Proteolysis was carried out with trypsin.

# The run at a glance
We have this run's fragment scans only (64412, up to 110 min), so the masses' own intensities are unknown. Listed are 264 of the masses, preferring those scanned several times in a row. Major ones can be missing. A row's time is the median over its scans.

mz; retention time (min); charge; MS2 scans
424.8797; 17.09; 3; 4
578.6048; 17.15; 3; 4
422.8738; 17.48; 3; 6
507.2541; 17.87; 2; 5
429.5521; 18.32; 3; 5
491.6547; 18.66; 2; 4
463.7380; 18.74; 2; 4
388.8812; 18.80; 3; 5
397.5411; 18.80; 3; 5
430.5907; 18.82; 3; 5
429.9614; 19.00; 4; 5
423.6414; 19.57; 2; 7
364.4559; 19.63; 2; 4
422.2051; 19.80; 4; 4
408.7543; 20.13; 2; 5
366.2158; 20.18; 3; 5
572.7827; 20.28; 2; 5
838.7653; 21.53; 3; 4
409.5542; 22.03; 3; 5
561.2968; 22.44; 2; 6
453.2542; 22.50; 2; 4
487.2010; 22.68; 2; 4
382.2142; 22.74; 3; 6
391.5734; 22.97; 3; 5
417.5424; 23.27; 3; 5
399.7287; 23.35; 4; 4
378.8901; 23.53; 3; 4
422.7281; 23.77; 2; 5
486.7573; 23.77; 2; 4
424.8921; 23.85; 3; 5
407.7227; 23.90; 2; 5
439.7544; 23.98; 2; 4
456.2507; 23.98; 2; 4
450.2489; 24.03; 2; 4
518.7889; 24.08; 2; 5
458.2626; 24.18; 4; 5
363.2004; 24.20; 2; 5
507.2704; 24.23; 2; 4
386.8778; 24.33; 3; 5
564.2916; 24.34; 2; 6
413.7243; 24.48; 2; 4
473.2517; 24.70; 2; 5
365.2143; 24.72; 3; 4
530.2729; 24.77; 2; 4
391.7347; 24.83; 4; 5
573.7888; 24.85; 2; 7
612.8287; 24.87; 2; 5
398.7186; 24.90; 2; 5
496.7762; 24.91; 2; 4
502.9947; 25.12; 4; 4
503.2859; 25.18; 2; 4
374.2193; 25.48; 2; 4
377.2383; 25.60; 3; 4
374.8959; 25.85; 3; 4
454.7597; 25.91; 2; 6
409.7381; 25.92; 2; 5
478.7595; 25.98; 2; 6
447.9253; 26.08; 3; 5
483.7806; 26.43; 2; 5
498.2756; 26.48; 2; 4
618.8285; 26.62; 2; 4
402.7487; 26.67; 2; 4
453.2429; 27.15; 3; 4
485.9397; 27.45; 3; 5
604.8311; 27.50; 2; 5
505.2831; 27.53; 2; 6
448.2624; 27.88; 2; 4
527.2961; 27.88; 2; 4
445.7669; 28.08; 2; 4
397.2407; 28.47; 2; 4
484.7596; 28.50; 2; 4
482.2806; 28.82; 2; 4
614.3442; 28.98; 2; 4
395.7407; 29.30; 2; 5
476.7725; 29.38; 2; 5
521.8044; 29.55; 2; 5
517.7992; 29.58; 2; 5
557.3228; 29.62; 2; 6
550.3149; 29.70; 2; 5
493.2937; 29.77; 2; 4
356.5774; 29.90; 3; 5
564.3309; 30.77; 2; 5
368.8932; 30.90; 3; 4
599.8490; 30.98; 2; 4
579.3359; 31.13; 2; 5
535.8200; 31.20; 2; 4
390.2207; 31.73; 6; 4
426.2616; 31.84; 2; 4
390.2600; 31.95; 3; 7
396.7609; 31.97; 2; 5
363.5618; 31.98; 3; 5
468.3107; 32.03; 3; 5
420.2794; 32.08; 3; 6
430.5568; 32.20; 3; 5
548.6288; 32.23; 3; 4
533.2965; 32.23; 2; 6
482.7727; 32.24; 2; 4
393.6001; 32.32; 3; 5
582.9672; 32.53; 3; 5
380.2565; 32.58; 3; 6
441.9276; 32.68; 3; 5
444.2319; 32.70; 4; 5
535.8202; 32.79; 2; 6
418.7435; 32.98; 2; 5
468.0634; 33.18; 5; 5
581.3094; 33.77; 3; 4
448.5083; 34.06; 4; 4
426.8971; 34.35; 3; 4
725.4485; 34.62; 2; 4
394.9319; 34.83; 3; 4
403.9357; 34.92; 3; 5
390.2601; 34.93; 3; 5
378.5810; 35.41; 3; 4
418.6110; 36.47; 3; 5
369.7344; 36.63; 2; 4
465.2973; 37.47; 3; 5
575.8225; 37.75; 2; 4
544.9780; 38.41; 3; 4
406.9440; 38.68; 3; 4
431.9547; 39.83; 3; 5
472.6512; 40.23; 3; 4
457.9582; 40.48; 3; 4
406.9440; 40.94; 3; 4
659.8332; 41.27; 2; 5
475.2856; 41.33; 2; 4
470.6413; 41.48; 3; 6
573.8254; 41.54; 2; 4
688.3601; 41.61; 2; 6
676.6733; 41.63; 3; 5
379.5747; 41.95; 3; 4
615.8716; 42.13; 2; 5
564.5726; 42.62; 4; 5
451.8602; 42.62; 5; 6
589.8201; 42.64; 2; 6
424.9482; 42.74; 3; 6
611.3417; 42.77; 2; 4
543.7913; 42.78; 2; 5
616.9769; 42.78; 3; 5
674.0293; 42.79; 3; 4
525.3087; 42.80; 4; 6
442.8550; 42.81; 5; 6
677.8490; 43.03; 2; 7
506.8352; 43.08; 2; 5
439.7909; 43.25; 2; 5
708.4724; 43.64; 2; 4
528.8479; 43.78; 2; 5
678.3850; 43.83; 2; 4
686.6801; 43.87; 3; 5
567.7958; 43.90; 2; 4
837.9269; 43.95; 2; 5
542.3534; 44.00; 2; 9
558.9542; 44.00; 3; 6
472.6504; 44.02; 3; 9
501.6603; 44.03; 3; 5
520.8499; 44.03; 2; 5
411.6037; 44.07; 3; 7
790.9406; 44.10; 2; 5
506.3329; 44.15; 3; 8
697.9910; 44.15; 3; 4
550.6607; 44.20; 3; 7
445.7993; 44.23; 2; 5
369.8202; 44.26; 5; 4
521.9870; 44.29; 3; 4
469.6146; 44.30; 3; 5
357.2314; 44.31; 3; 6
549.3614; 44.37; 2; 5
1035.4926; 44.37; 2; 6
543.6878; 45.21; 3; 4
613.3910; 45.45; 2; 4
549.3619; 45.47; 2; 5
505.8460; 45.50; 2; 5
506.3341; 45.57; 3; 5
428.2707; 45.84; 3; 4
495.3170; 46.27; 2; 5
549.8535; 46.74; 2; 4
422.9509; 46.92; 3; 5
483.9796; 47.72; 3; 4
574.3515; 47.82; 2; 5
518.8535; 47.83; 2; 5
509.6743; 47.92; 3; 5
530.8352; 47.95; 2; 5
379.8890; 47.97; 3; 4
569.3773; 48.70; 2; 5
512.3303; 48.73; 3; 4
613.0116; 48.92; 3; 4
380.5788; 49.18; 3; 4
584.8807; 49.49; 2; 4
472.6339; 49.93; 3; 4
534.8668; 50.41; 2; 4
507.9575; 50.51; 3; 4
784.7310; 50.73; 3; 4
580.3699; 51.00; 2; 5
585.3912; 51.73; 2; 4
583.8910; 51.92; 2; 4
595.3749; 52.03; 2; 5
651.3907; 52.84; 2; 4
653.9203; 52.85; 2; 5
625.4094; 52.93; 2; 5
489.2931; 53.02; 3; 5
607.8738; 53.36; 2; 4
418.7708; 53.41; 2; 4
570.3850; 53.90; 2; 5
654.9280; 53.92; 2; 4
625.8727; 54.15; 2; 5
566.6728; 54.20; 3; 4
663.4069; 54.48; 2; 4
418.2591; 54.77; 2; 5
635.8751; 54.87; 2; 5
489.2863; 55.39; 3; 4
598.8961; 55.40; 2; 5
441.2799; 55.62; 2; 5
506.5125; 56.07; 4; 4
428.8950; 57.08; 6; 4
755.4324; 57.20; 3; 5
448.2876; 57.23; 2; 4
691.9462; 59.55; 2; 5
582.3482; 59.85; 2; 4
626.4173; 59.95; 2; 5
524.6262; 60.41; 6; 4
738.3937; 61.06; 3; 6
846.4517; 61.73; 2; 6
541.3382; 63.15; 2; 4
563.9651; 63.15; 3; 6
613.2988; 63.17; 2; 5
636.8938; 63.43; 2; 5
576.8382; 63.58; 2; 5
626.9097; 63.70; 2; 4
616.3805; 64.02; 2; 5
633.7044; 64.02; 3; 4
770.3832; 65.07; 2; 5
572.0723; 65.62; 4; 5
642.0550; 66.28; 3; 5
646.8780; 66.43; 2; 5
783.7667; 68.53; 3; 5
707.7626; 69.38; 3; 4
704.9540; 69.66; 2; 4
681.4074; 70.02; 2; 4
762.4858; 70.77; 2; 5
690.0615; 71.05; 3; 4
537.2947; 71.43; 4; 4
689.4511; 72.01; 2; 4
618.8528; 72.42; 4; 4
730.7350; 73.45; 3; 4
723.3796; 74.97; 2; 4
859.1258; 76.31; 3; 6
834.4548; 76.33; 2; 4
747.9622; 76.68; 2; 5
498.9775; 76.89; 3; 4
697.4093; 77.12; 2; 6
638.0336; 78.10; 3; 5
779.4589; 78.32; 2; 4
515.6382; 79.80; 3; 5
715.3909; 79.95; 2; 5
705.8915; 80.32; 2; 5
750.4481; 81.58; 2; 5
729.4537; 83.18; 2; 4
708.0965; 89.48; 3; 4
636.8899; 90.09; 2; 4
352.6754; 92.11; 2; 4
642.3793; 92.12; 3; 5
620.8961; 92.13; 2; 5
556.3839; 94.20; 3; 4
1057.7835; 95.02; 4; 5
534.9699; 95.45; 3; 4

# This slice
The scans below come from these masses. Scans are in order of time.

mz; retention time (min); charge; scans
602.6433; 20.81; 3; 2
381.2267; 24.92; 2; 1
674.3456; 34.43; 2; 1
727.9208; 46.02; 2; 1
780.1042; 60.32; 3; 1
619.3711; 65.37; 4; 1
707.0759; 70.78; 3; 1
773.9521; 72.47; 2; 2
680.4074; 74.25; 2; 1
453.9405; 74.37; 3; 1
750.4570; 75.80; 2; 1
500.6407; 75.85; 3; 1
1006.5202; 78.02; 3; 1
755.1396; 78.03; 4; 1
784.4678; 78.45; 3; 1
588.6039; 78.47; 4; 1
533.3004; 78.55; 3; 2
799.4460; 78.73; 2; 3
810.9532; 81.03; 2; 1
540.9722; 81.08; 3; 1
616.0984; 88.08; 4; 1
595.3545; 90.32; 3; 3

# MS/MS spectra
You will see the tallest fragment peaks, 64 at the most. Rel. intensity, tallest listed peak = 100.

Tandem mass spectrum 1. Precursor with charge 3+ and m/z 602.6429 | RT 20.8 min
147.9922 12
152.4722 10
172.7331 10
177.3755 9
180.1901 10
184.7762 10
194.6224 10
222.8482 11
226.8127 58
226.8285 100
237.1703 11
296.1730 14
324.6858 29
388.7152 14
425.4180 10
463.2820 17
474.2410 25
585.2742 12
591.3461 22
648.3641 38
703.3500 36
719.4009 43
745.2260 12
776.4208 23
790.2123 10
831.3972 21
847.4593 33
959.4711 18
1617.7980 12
Identified fragments: y5+ at 474.2410; y7+ +TQ at 703.3500; y8+ +Q at 831.3972; y9+ +Q at 959.4711; b2+ +[TMTpro]-SA at 463.2820; b3+ +Q at 591.3461; b4+ +G at 648.3641; b5+ +A at 719.4009; b6+ +G at 776.4208; b7+ +A at 847.4593; y6-NH3+ at 585.2742
Best candidate: [TMTpro]-SAQGAGAQQTQGGGQR (0.99)

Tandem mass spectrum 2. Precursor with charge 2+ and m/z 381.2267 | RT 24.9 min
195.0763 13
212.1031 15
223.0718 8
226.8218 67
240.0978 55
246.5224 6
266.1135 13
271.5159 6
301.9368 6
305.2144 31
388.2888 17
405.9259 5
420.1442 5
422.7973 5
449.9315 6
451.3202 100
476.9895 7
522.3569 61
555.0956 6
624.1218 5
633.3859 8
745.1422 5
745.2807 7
Identified fragments: -
Best candidate: no peptide assigned

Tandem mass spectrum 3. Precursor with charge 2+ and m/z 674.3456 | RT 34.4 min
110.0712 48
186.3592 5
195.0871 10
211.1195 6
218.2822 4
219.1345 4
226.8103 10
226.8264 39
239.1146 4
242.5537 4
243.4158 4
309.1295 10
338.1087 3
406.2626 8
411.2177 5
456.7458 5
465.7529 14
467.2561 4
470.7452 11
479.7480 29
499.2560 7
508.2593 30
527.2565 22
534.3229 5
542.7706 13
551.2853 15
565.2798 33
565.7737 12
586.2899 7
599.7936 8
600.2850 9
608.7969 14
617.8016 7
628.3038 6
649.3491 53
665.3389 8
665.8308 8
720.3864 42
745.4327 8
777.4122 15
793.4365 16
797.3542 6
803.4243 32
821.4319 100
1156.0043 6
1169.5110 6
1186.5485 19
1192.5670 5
Identified fragments: y2+ +SL at 219.1345; y5+ +HGN at 527.2565; y6+ +T at 628.3038; b1+ +[TMTpro]-T at 406.2626; b2+ +Q at 534.3229; b3+ +D at 649.3491; b4+ +A at 720.3864; b5+ +T at 821.4319; b6++ +H at 479.7480; b7++ +G at 508.2593; b8++ +N at 565.2798; b9++ +S at 608.7969; b5-H2O+ at 803.4243; b6-H2O++ at 470.7452; b7-H2O++ at 499.2560; b9-H2O++ at 599.7936; b9-NH3++ at 600.2850; a5+ at 793.4365; prec-H2O++ at 665.3389; prec-NH3++ at 665.8308; int. HG at 195.0871; int. TH-CO at 211.1195; int. TH at 239.1146; int. HGN at 309.1295; imm(H) at 110.0712
Best candidate: [TMTpro]-TQDATHGNSL (0.99)

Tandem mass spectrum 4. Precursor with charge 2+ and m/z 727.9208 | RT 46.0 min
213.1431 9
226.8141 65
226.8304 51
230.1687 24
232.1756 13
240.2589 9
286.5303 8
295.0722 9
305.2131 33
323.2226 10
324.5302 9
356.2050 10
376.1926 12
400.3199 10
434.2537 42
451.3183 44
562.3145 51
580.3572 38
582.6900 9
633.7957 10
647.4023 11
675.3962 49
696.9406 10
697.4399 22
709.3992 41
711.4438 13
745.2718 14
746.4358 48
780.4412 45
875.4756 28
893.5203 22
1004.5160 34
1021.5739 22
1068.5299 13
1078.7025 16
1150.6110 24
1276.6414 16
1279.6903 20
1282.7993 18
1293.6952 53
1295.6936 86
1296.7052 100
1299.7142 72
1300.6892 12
Identified fragments: y1+ +K[TMTpro] at 451.3183; y2+ +E at 580.3572; y3+ +E at 709.3992; y4+ +A at 780.4412; y5+ +L at 893.5203; y6+ +Q at 1021.5739; b1+ +[TMTpro]-E at 434.2537; b2+ +Q at 562.3145; b3+ +L at 675.3962; b4+ +A at 746.4358; b5+ +E at 875.4756; b6+ +E at 1004.5160; a3+ at 647.4023; whole tag at 305.2131
Best candidate: [TMTpro]-EQLAEEK[TMTpro] (0.99)

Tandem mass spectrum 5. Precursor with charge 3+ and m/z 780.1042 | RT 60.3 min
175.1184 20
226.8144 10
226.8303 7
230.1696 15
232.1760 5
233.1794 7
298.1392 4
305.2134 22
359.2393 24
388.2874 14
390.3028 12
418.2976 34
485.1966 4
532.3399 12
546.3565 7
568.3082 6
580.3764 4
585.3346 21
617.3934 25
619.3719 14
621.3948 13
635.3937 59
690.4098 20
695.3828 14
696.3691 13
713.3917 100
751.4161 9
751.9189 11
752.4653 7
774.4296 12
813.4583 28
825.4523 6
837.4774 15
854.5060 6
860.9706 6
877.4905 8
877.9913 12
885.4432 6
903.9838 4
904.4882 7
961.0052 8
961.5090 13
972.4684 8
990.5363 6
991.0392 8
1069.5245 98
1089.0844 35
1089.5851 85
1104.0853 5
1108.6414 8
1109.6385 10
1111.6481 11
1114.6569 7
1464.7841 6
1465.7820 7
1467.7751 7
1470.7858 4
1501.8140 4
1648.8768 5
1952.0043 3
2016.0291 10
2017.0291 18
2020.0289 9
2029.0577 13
Identified fragments: y1+ +R at 175.1184; y3+ +AI at 359.2393; y5+ +PE at 585.3346; y6+ +Q at 713.3917; y8+ +GD at 885.4432; y9+ +S at 972.4684; y10+ +P at 1069.5245; y11+ +K[TMTpro] at 1501.8140; y11++ at 751.4161; y14++ +SAF at 903.9838; y15++ +N at 961.0052; b1+ +[TMTpro]-L at 418.2976; b2+ +N at 532.3399; b3+ +S at 619.3719; b4+ +A at 690.4098; b5+ +F at 837.4774; b6++ +K[TMTpro] at 635.3937; b10++ at 813.4583; b11++ +Q at 877.4905; b13++ +PE at 990.5363; y5-NH3+ at 568.3082; y6-H2O+ at 695.3828; y6-NH3+ at 696.3691; a1+ at 390.3028; prec-NH3+++ at 774.4296; int. PEA at 298.1392; int. PSGDQ at 485.1966; int. FK[TMTpro] at 580.3764; int. K[TMTpro]PS at 617.3934; whole tag at 305.2134; y11++ isotope at 751.9189; b11++ isotope at 877.9913; y14++ isotope at 904.4882; y15++ isotope at 961.5090; b13++ isotope at 991.0392
Best candidate: [TMTpro]-LNSAFK[TMTpro]PSGDQPEAIR (0.99)

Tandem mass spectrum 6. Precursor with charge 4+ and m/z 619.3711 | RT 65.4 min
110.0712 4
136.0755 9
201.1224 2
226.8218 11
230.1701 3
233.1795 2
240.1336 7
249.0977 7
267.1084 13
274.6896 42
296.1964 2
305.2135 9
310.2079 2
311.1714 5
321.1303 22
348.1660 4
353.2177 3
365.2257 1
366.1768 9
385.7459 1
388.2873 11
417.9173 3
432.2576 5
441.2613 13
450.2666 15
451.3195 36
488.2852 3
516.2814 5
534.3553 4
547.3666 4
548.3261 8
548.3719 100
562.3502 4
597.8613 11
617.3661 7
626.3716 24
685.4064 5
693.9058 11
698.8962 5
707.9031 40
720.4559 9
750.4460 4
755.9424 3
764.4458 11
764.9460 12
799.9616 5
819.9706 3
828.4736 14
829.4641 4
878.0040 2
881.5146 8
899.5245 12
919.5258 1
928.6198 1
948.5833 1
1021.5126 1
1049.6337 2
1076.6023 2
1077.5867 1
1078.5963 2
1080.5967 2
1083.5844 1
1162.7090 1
Identified fragments: y1+ +K[TMTpro] at 451.3195; y2+ +P at 548.3719; y2++ at 274.6896; y3++ +A at 310.2079; y4+ +T at 720.4559; b2+ +EH at 267.1084; b3+ +V at 366.1768; b5+ +TK[TMTpro] at 899.5245; b5++ at 450.2666; b7++ +PV at 548.3261; b8++ +V at 597.8613; b9++ +G at 626.3716; b9+++ at 417.9173; b10++ +Y at 707.9031; b11++ +I at 764.4458; b12++ +A at 799.9616; b13++ +G at 828.4736; b14++ +V at 878.0040; b2-H2O+ at 249.0977; b3-H2O+ at 348.1660; b5-H2O+ at 881.5146; b5-H2O++ at 441.2613; b9-H2O++ at 617.3661; b10-H2O++ at 698.8962; b15-H2O++ at 919.5258; int. VT at 201.1224; int. PVV at 296.1964; int. PVVG at 353.2177; int. PVVGY at 516.2814; int. TK[TMTpro] at 534.3553; imm(H) at 110.0712; imm(Y) at 136.0755; whole tag at 305.2135; b11++ isotope at 764.9460
Best candidate: EHVTK[TMTpro]PVVGYIAGVTAPK[TMTpro] (0.99)

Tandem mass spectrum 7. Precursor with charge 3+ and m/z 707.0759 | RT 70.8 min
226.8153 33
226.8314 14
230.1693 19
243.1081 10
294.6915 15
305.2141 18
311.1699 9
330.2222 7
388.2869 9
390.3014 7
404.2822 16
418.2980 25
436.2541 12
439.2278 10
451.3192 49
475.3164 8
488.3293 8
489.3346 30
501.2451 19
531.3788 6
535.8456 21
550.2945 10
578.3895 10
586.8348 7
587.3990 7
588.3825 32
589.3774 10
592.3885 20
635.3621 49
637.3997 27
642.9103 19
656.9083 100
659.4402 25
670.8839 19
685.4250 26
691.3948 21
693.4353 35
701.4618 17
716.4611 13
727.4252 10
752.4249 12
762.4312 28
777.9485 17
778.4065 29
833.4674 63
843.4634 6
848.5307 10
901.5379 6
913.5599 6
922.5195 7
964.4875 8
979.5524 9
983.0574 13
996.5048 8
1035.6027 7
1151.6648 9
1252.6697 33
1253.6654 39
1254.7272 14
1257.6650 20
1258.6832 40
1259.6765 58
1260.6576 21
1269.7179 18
Identified fragments: y1+ +K[TMTpro] at 451.3192; y2+ +H at 588.3825; y2++ at 294.6915; y3+ +L at 701.4618; y4+ +F at 848.5307; b1+ +[TMTpro]-V at 404.2822; b4+ +TAD at 691.3948; b5+ +A at 762.4312; b6+ +A at 833.4674; y7-NH3++ at 586.8348; y8-NH3+ at 1269.7179; y8-NH3++ at 635.3621; y9-NH3++ at 670.8839; int. PVN at 311.1699; int. PVNQ at 439.2278; whole tag at 305.2141
Best candidate: [TMTpro]-VTADAAPVNQFLHK[TMTpro] (0.99)

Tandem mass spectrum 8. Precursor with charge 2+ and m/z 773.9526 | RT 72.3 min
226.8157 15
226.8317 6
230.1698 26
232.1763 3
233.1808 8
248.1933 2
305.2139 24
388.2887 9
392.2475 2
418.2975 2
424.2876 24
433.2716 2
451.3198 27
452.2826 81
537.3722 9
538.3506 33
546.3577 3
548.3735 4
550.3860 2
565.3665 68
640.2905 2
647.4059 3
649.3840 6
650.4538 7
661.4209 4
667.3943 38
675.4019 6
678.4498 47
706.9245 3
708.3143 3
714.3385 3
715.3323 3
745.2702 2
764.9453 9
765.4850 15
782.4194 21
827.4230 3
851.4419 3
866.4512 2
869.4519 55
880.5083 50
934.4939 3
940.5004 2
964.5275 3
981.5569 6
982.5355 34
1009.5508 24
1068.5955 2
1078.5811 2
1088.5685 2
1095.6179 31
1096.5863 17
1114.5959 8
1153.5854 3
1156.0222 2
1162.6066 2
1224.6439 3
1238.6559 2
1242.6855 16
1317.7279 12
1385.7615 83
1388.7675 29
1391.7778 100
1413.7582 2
Identified fragments: y1+ +K[TMTpro] at 451.3198; y2+ +S at 538.3506; y3+ +E at 667.3943; y4+ +D at 782.4194; y5+ +S at 869.4519; y6+ +L at 982.5355; y7+ +L at 1095.6179; b1+ +[TMTpro]-F at 452.2826; b2+ +L at 565.3665; b3+ +L at 678.4498; b4+ +S at 765.4850; b5+ +D at 880.5083; b6+ +E at 1009.5508; b7+ +S at 1096.5863; y3-H2O+ at 649.3840; y5-H2O+ at 851.4419; y6-H2O+ at 964.5275; b7-H2O+ at 1078.5811; a1+ at 424.2876; a2+ at 537.3722; a3+ at 650.4538; a6+ at 981.5569; prec-H2O++ at 764.9453; whole tag at 305.2139
Best candidate: [TMTpro]-FLLSDESK[TMTpro] (0.99)

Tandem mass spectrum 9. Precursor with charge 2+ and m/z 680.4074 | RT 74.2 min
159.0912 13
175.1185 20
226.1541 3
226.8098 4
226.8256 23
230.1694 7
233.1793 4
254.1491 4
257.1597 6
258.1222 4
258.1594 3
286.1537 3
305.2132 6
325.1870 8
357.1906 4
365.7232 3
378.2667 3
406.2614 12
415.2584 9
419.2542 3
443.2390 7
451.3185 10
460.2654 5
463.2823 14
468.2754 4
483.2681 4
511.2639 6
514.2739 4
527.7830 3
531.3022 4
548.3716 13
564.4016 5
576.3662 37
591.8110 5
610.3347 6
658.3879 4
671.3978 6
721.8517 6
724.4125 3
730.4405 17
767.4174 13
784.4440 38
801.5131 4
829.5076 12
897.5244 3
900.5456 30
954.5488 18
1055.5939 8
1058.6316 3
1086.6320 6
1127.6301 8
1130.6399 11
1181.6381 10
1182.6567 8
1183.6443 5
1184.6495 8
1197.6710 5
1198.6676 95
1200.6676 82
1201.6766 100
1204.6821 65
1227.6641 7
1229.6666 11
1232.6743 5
Identified fragments: y1+ +R at 175.1185; y3+ +WV at 460.2654; y4+ +A at 531.3022; y7+ +PGV at 784.4440; y8+ +L at 897.5244; y9+ +G at 954.5488; b1+ +[TMTpro]-T at 406.2614; b2+ +G at 463.2823; b3+ +L at 576.3662; b5+ +PG at 730.4405; b6+ +V at 829.5076; b7+ +A at 900.5456; b8+ +W at 1086.6320; y2-NH3+ at 257.1597; y3-NH3+ at 443.2390; y4-NH3+ at 514.2739; y7-NH3+ at 767.4174; a1+ at 378.2667; a3+ at 548.3716; a6+ at 801.5131; a8+ at 1058.6316; prec-H2O++ at 671.3978; int. PGV at 254.1491; int. GLPG at 325.1870; int. VAW at 357.1906; int. PGVAW at 511.2639; int. PGVAWV at 610.3347; imm(W) at 159.0912; whole tag at 305.2132
Best candidate: [TMTpro]-TGLPGVAWVR (0.99)

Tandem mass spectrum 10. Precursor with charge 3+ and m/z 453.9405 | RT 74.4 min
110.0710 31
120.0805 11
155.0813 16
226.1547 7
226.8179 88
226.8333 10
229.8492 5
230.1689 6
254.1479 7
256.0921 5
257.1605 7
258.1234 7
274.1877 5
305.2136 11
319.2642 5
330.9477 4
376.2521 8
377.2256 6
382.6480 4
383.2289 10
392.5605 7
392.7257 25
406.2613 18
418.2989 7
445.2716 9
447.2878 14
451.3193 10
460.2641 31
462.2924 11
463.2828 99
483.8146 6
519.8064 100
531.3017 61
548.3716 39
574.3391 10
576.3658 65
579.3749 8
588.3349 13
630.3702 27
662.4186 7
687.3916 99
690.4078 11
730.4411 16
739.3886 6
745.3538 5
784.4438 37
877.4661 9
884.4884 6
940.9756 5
The same neutral mass as scan 9, at another charge and at about the same time. The peaks in common include scan 9's b1+, b2+, b3+, b5+, y3+, y4+ and y7+.
Identified fragments: y2+ +VR at 274.1877; y3+ +W at 460.2641; y4+ +A at 531.3017; y5+ +V at 630.3702; y6+ +G at 687.3916; y7+ +P at 784.4438; y7++ at 392.7257; b1+ +[TMTpro]-T at 406.2613; b2+ +G at 463.2828; b3+ +L at 576.3658; b5+ +PG at 730.4411; y2-NH3+ at 257.1605; b2-H2O+ at 445.2716; a3+ at 548.3716; int. PG at 155.0813; int. PGV at 254.1479; int. AW at 258.1234; whole tag at 305.2136
Best candidate: [TMTpro]-TGLPGVAWVR (0.99)

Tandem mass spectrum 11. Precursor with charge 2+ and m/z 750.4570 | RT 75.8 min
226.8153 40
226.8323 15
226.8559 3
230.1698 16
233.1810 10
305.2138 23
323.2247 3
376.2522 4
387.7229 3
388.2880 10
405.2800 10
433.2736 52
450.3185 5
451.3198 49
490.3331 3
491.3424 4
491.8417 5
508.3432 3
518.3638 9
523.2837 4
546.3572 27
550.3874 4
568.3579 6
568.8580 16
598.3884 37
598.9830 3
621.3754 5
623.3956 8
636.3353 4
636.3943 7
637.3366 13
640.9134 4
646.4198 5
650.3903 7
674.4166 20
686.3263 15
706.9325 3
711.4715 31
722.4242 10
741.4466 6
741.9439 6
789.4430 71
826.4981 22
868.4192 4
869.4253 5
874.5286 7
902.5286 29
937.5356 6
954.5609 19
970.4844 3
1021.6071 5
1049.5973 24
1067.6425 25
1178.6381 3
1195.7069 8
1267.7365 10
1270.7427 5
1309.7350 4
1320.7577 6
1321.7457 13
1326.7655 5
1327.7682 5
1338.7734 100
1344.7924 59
Identified fragments: y1+ +K[TMTpro] at 451.3198; y2+ +F at 598.3884; y3+ +I at 711.4715; y4+ +D at 826.4981; y5+ +Q at 954.5609; y6+ +L at 1067.6425; b1+ +[TMTpro]-Q at 433.2736; b2+ +L at 546.3572; b3+ +Q at 674.4166; b4+ +D at 789.4430; b5+ +I at 902.5286; b6+ +F at 1049.5973; y5-NH3+ at 937.5356; a1+ at 405.2800; a2+ at 518.3638; a3+ at 646.4198; a5+ at 874.5286; a6+ at 1021.6071; prec-H2O++ at 741.4466; prec-NH3++ at 741.9439; whole tag at 305.2138
Best candidate: [TMTpro]-QLQDIFK[TMTpro] (0.99)

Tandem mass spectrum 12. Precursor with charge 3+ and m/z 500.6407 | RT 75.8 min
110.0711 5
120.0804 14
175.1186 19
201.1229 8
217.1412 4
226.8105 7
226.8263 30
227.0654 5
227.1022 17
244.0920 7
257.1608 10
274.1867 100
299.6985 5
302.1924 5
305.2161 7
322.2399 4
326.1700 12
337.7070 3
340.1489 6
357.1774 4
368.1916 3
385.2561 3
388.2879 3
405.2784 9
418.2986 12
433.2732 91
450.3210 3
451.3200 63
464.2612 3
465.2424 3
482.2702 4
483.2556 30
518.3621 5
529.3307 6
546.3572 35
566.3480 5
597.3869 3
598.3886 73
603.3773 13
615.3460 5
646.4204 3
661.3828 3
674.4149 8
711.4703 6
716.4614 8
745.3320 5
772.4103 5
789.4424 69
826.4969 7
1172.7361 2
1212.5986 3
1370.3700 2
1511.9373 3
The same neutral mass as scan 11, at another charge and at about the same time. Shared peaks include that scan's b1+, b2+, b3+, b4+, y1+, y2+, y3+ and y4+.
Identified fragments: y1+ +K[TMTpro] at 451.3200; y2+ +F at 598.3886; y2++ at 299.6985; y3+ +I at 711.4703; y4+ +D at 826.4969; b1+ +[TMTpro]-Q at 433.2732; b2+ +L at 546.3572; b3+ +Q at 674.4149; b4+ +D at 789.4424; b2-NH3+ at 529.3307; b4-NH3+ at 772.4103; a1+ at 405.2784; a2+ at 518.3621; a3+ at 646.4204; int. QD at 244.0920; int. LQD at 357.1774; imm(F) at 120.0804; whole tag at 305.2161
Best candidate: [TMTpro]-QLQDIFK[TMTpro] (0.99)

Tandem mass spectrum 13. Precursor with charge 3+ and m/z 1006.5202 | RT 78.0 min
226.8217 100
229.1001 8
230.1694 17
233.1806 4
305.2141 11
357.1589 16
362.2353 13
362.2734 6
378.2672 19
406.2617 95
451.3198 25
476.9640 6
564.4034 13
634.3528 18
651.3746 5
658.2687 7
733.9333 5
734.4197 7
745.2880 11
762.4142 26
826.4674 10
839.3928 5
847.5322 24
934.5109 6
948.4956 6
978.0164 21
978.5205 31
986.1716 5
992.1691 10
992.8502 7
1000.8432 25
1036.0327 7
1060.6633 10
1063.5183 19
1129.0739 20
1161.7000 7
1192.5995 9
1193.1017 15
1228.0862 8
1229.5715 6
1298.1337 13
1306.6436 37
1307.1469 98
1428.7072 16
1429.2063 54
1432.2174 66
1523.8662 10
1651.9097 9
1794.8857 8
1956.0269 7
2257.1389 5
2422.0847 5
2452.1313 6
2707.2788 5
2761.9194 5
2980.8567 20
Identified fragments: y1+ +K[TMTpro] at 451.3198; y2+ +L at 564.4034; y4+ +PW at 847.5322; y6+ +GR at 1060.6633; y7+ +T at 1161.7000; y10++ +GFT at 733.9333; y11+ +G at 1523.8662; y12+ +Q at 1651.9097; y12++ at 826.4674; y14++ +SE at 934.5109; y15++ +S at 978.0164; y18++ +QWD at 1192.5995; y20++ +PM at 1306.6436; b1+ +[TMTpro]-T at 406.2617; b3+ +PM at 634.3528; b4+ +Q at 762.4142; b5+ +W at 948.4956; b6+ +D at 1063.5183; y20-NH3++ at 1298.1337; a1+ at 378.2672; a4+ at 734.4197; prec-NH3+++ at 1000.8432; int. PMQ at 357.1589; int. PMQWD at 658.2687; whole tag at 305.2141; y15++ isotope at 978.5205; y18++ isotope at 1193.1017; y20++ isotope at 1307.1469
Best candidate: [TMTpro]-TPMQWDSSEQGGFTTGRPWLK[TMTpro] (0.99)

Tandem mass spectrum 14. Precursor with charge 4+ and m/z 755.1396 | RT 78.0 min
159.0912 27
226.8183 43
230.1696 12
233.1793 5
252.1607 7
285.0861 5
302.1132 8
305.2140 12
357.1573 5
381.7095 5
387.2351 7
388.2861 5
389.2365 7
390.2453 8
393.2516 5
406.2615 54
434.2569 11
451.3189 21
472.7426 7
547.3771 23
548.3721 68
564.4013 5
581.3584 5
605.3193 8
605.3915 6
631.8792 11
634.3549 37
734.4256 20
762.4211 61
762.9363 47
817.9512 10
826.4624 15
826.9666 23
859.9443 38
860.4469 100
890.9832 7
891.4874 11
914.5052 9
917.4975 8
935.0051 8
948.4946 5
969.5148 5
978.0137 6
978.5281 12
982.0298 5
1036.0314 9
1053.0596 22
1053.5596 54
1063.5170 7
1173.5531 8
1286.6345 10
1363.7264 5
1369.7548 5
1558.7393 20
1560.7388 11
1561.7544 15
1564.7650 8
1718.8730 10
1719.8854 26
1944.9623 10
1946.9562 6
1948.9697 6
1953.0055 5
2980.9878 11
The same neutral mass as scan 13, at another charge and at about the same time. Recurring here: scan 13's b3+, b4+, b5+, b6+, y1+, y2+, y12++ and y15++.
Identified fragments: y1+ +K[TMTpro] at 451.3189; y2+ +L at 564.4013; y7++ at 581.3584; y8++ +T at 631.8792; y12++ at 826.4624; y13++ +E at 890.9832; y15++ +SS at 978.0137; b1+ +[TMTpro]-T at 406.2615; b3+ +PM at 634.3549; b4+ +Q at 762.4211; b5+ +W at 948.4946; b6+ +D at 1063.5170; y2-NH3+ at 547.3771; y12-NH3++ at 817.9512; y15-NH3++ at 969.5148; int. PMQ at 357.1573; imm(W) at 159.0912; whole tag at 305.2140; y12++ isotope at 826.9666; y13++ isotope at 891.4874
Best candidate: [TMTpro]-TPMQWDSSEQGGFTTGRPWLK[TMTpro] (0.99)

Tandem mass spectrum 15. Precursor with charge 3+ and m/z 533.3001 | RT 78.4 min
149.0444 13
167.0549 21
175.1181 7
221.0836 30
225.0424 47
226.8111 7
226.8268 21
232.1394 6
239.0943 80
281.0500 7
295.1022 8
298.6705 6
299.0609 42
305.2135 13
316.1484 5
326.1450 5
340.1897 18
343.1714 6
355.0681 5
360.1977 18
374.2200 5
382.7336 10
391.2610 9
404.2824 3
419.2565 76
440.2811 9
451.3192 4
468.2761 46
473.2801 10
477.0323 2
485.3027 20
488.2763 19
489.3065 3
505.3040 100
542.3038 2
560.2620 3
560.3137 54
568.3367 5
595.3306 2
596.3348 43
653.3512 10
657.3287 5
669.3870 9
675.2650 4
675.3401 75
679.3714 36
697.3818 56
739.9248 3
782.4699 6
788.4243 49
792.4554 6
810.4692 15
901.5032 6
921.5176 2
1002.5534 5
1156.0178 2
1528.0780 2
Identified fragments: y1+ +R at 175.1181; y2+ +G at 232.1394; y3+ +Q at 360.1977; y4+ +I at 473.2801; y5+ +S at 560.3137; y6+ +D at 675.3401; y7+ +L at 788.4243; y8+ +L at 901.5032; y9+ +T at 1002.5534; b1+ +[TMTpro]-Y at 468.2761; b2+ +Q at 596.3348; b3+ +T at 697.3818; b4+ +L at 810.4692; y3-NH3+ at 343.1714; y5-H2O+ at 542.3038; y6-H2O+ at 657.3287; b3-H2O+ at 679.3714; b4-H2O+ at 792.4554; a1+ at 440.2811; a2+ at 568.3367; a3+ at 669.3870; a4+ at 782.4699; int. LDS at 316.1484; whole tag at 305.2135
Best candidate: [TMTpro]-YQTLLDSIQGR (0.99)

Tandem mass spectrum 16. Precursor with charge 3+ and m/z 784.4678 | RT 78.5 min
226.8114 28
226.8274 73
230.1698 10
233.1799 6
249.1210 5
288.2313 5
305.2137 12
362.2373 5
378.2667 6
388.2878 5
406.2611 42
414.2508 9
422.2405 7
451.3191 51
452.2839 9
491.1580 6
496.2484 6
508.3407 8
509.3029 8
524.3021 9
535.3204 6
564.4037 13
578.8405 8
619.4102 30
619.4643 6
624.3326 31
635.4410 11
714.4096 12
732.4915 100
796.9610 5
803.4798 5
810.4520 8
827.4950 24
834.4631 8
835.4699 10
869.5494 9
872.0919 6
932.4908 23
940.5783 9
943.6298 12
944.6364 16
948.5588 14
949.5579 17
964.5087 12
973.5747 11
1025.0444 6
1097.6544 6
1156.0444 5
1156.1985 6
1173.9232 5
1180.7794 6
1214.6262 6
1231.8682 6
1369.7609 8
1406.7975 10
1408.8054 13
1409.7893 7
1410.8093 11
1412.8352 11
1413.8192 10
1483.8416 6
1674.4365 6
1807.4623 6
Identified fragments: y1+ +K[TMTpro] at 451.3191; y2+ +I at 564.4037; y3+ +A at 635.4410; y4+ +P at 732.4915; y5+ +H at 869.5494; y7+ +DL at 1097.6544; y16++ at 973.5747; b1+ +[TMTpro]-T at 406.2611; b5+ at 714.4096; b6+ +L at 827.4950; b7+ +L at 940.5783; b11+ at 1369.7609; b13++ +LH at 810.4520; a1+ at 378.2667; int. PPGGL at 422.2405; int. PPGGLL at 535.3204; whole tag at 305.2137
Best candidate: [TMTpro]-TPPGGLLQSVDLHPAIK[TMTpro] (0.99)

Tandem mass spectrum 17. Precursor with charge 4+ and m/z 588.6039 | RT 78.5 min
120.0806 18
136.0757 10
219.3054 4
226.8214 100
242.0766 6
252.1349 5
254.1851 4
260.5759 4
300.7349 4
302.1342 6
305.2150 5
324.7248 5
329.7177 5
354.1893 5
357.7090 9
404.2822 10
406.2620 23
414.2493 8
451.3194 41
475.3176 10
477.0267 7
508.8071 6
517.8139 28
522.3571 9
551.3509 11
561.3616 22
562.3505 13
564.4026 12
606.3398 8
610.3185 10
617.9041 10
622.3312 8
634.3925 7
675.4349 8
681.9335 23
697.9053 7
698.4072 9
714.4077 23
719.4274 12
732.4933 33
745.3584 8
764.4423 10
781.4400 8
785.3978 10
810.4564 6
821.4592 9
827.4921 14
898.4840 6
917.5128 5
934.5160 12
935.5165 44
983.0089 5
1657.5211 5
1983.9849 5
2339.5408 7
Same neutral mass as scan 16, in a different charge state and at about the same time. Recurring here: scan 16's b1+, b5+, b6+, b13++, y1+, y2+ and y4+.
Identified fragments: y1+ +K[TMTpro] at 451.3194; y2+ +I at 564.4026; y4+ +PA at 732.4933; b1+ +[TMTpro]-T at 406.2620; b5+ at 714.4077; b6+ +L at 827.4921; b13++ at 810.4564; y10-NH3++ at 697.9053; a2+ at 475.3176; int. PPG at 252.1349; int. SVD at 302.1342; whole tag at 305.2150; y10-NH3++ isotope at 698.4072
Best candidate: [TMTpro]-TPPGGLLQSVDLHPAIK[TMTpro] (0.90)

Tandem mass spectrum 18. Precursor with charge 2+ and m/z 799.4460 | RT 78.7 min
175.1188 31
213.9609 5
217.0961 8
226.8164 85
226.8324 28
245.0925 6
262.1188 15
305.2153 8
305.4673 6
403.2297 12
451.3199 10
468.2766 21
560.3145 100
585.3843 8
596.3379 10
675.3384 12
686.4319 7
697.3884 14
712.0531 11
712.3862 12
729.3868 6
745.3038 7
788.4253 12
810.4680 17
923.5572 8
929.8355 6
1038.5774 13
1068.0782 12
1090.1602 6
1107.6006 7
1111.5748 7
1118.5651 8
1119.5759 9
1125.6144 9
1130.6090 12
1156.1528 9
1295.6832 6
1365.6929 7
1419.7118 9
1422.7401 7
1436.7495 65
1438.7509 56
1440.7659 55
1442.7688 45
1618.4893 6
Same neutral mass as scan 15, at another charge and at about the same time. The peaks in common include scan 15's b1+, b2+, b3+, b4+, y1+, y5+, y6+ and y7+.
Identified fragments: y1+ +R at 175.1188; y5+ at 560.3145; y6+ +D at 675.3384; y7+ +L at 788.4253; y10+ +QTL at 1130.6090; b1+ +[TMTpro]-Y at 468.2766; b2+ +Q at 596.3379; b3+ +T at 697.3884; b4+ +L at 810.4680; b5+ +L at 923.5572; b6+ +D at 1038.5774; b7+ +S at 1125.6144; b7-H2O+ at 1107.6006; whole tag at 305.2153
Best candidate: [TMTpro]-YQTLLDSIQGR (0.99)

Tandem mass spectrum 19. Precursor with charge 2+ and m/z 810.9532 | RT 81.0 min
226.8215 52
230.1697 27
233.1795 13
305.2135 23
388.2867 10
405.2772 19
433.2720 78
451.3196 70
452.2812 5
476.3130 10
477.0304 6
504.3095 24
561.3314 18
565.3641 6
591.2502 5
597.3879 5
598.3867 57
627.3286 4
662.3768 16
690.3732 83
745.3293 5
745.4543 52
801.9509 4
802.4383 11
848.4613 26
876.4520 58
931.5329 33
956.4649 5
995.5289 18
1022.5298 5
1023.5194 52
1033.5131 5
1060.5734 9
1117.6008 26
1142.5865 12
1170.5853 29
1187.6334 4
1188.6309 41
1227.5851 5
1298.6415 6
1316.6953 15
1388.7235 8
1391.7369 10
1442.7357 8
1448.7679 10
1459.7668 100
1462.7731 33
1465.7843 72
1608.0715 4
Identified fragments: y1+ +K[TMTpro] at 451.3196; y2+ +F at 598.3867; y3+ +F at 745.4543; y4+ +W at 931.5329; y5+ +E at 1060.5734; y6+ +G at 1117.6008; y7+ +A at 1188.6309; b1+ +[TMTpro]-Q at 433.2720; b2+ +A at 504.3095; b3+ +G at 561.3314; b4+ +E at 690.3732; b5+ +W at 876.4520; b6+ +F at 1023.5194; b7+ +F at 1170.5853; a1+ at 405.2772; a2+ at 476.3130; a4+ at 662.3768; a5+ at 848.4613; a6+ at 995.5289; a7+ at 1142.5865; prec-H2O++ at 801.9509; prec-NH3++ at 802.4383; whole tag at 305.2135
Best candidate: [TMTpro]-QAGEWFFK[TMTpro] (0.99)

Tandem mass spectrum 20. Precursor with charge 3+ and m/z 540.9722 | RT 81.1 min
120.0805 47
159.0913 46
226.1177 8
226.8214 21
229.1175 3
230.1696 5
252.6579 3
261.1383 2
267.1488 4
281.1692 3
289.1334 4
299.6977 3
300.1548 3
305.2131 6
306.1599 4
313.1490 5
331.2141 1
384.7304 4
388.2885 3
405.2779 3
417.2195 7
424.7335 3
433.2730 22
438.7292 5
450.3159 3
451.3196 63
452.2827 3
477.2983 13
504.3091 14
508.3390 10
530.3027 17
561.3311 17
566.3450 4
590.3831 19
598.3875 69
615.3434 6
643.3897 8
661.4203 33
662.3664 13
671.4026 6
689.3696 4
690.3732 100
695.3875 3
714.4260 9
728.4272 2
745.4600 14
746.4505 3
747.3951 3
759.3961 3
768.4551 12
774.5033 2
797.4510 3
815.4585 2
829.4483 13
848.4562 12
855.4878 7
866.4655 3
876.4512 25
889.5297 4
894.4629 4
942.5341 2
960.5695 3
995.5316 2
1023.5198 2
The same neutral mass as scan 19, in a different charge state and at about the same time. Shared peaks include that scan's b2+, b3+, b4+, b5+, b6+, y1+, y2+ and y3+.
Identified fragments: y1+ +K[TMTpro] at 451.3196; y2+ +F at 598.3875; y2++ at 299.6977; y3+ +F at 745.4600; b1+ +[TMTpro]-Q at 433.2730; b2+ +A at 504.3091; b3+ +G at 561.3311; b4+ +E at 690.3732; b5+ +W at 876.4512; b6+ +F at 1023.5198; y3-NH3+ at 728.4272; a1+ at 405.2779; a5+ at 848.4562; a6+ at 995.5316; imm(F) at 120.0805; imm(W) at 159.0913; whole tag at 305.2131
Best candidate: [TMTpro]-QAGEWFFK[TMTpro] (0.99)

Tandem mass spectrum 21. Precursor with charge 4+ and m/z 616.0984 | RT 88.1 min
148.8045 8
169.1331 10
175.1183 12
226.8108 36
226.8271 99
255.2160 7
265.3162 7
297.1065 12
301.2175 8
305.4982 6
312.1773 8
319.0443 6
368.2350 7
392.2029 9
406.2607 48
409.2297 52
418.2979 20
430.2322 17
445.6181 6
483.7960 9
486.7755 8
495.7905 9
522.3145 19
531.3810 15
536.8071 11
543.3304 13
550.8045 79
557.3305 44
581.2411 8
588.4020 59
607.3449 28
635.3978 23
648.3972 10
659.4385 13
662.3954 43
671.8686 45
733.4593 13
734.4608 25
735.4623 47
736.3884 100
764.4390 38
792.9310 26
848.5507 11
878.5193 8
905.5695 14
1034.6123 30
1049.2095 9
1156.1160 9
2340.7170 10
Identified fragments: y1+ +R at 175.1183; y2+ +H at 312.1773; y3+ +P at 409.2297; y4+ +L at 522.3145; y5+ +L at 635.3978; y6+ +E at 764.4390; b1+ +[TMTpro]-T at 406.2607; b5++ at 430.2322; b6++ +L at 486.7755; b7++ +Q at 550.8045; b8++ +I at 607.3449; b9++ +E at 671.8686; b10++ +E at 736.3884; b11++ +I at 792.9310; y3-NH3+ at 392.2029
Best candidate: [TMTpro]-TNTHTLQIEEILELLPHR (0.99)

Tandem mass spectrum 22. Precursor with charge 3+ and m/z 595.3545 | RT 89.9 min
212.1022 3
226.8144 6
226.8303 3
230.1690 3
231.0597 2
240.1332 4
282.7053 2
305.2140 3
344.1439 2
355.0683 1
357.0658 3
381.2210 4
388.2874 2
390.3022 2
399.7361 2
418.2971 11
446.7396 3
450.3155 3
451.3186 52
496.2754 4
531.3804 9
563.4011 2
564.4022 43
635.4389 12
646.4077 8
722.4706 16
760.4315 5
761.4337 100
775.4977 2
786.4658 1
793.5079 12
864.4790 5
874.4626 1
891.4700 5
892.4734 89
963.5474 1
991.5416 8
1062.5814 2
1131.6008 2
Identified fragments: y1+ +K[TMTpro] at 451.3186; y2+ +L at 564.4022; y2++ at 282.7053; y3+ +A at 635.4389; y4+ +S at 722.4706; y5+ +A at 793.5079; b1+ +[TMTpro]-L at 418.2971; b2+ +I at 531.3804; b3+ +D at 646.4077; b4+ +D at 761.4337; b5+ +M at 892.4734; b6+ +V at 991.5416; b7+ +A at 1062.5814; y5-H2O+ at 775.4977; b5-H2O+ at 874.4626; b8-H2O+ at 1131.6008; a1+ at 390.3022; a5+ at 864.4790; a6+ at 963.5474; int. DD at 231.0597; int. IDD at 344.1439; whole tag at 305.2140
Best candidate: [TMTpro]-LIDDMVASALK[TMTpro] (0.99)

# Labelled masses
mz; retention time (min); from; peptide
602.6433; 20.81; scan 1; [TMTpro]-SAQGAGAQQTQGGGQR
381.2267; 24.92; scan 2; unknown
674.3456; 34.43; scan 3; [TMTpro]-TQDATHGNSL
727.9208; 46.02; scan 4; [TMTpro]-EQLAEEK[TMTpro]
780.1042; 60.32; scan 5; [TMTpro]-LNSAFK[TMTpro]PSGDQPEAIR
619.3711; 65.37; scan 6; EHVTK[TMTpro]PVVGYIAGVTAPK[TMTpro]
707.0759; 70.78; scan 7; [TMTpro]-VTADAAPVNQFLHK[TMTpro]
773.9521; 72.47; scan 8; [TMTpro]-FLLSDESK[TMTpro]
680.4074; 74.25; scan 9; [TMTpro]-TGLPGVAWVR
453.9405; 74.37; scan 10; [TMTpro]-TGLPGVAWVR
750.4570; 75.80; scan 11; [TMTpro]-QLQDIFK[TMTpro]
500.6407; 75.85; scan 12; [TMTpro]-QLQDIFK[TMTpro]
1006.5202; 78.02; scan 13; [TMTpro]-TPMQWDSSEQGGFTTGRPWLK[TMTpro]
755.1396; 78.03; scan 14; [TMTpro]-TPMQWDSSEQGGFTTGRPWLK[TMTpro]
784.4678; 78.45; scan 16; [TMTpro]-TPPGGLLQSVDLHPAIK[TMTpro]
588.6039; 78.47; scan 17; [TMTpro]-TPPGGLLQSVDLHPAIK[TMTpro]
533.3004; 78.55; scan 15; [TMTpro]-YQTLLDSIQGR
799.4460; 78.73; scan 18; [TMTpro]-YQTLLDSIQGR
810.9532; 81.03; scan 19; [TMTpro]-QAGEWFFK[TMTpro]
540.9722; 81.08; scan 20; [TMTpro]-QAGEWFFK[TMTpro]
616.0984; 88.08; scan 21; [TMTpro]-TNTHTLQIEEILELLPHR
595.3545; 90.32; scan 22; [TMTpro]-LIDDMVASALK[TMTpro]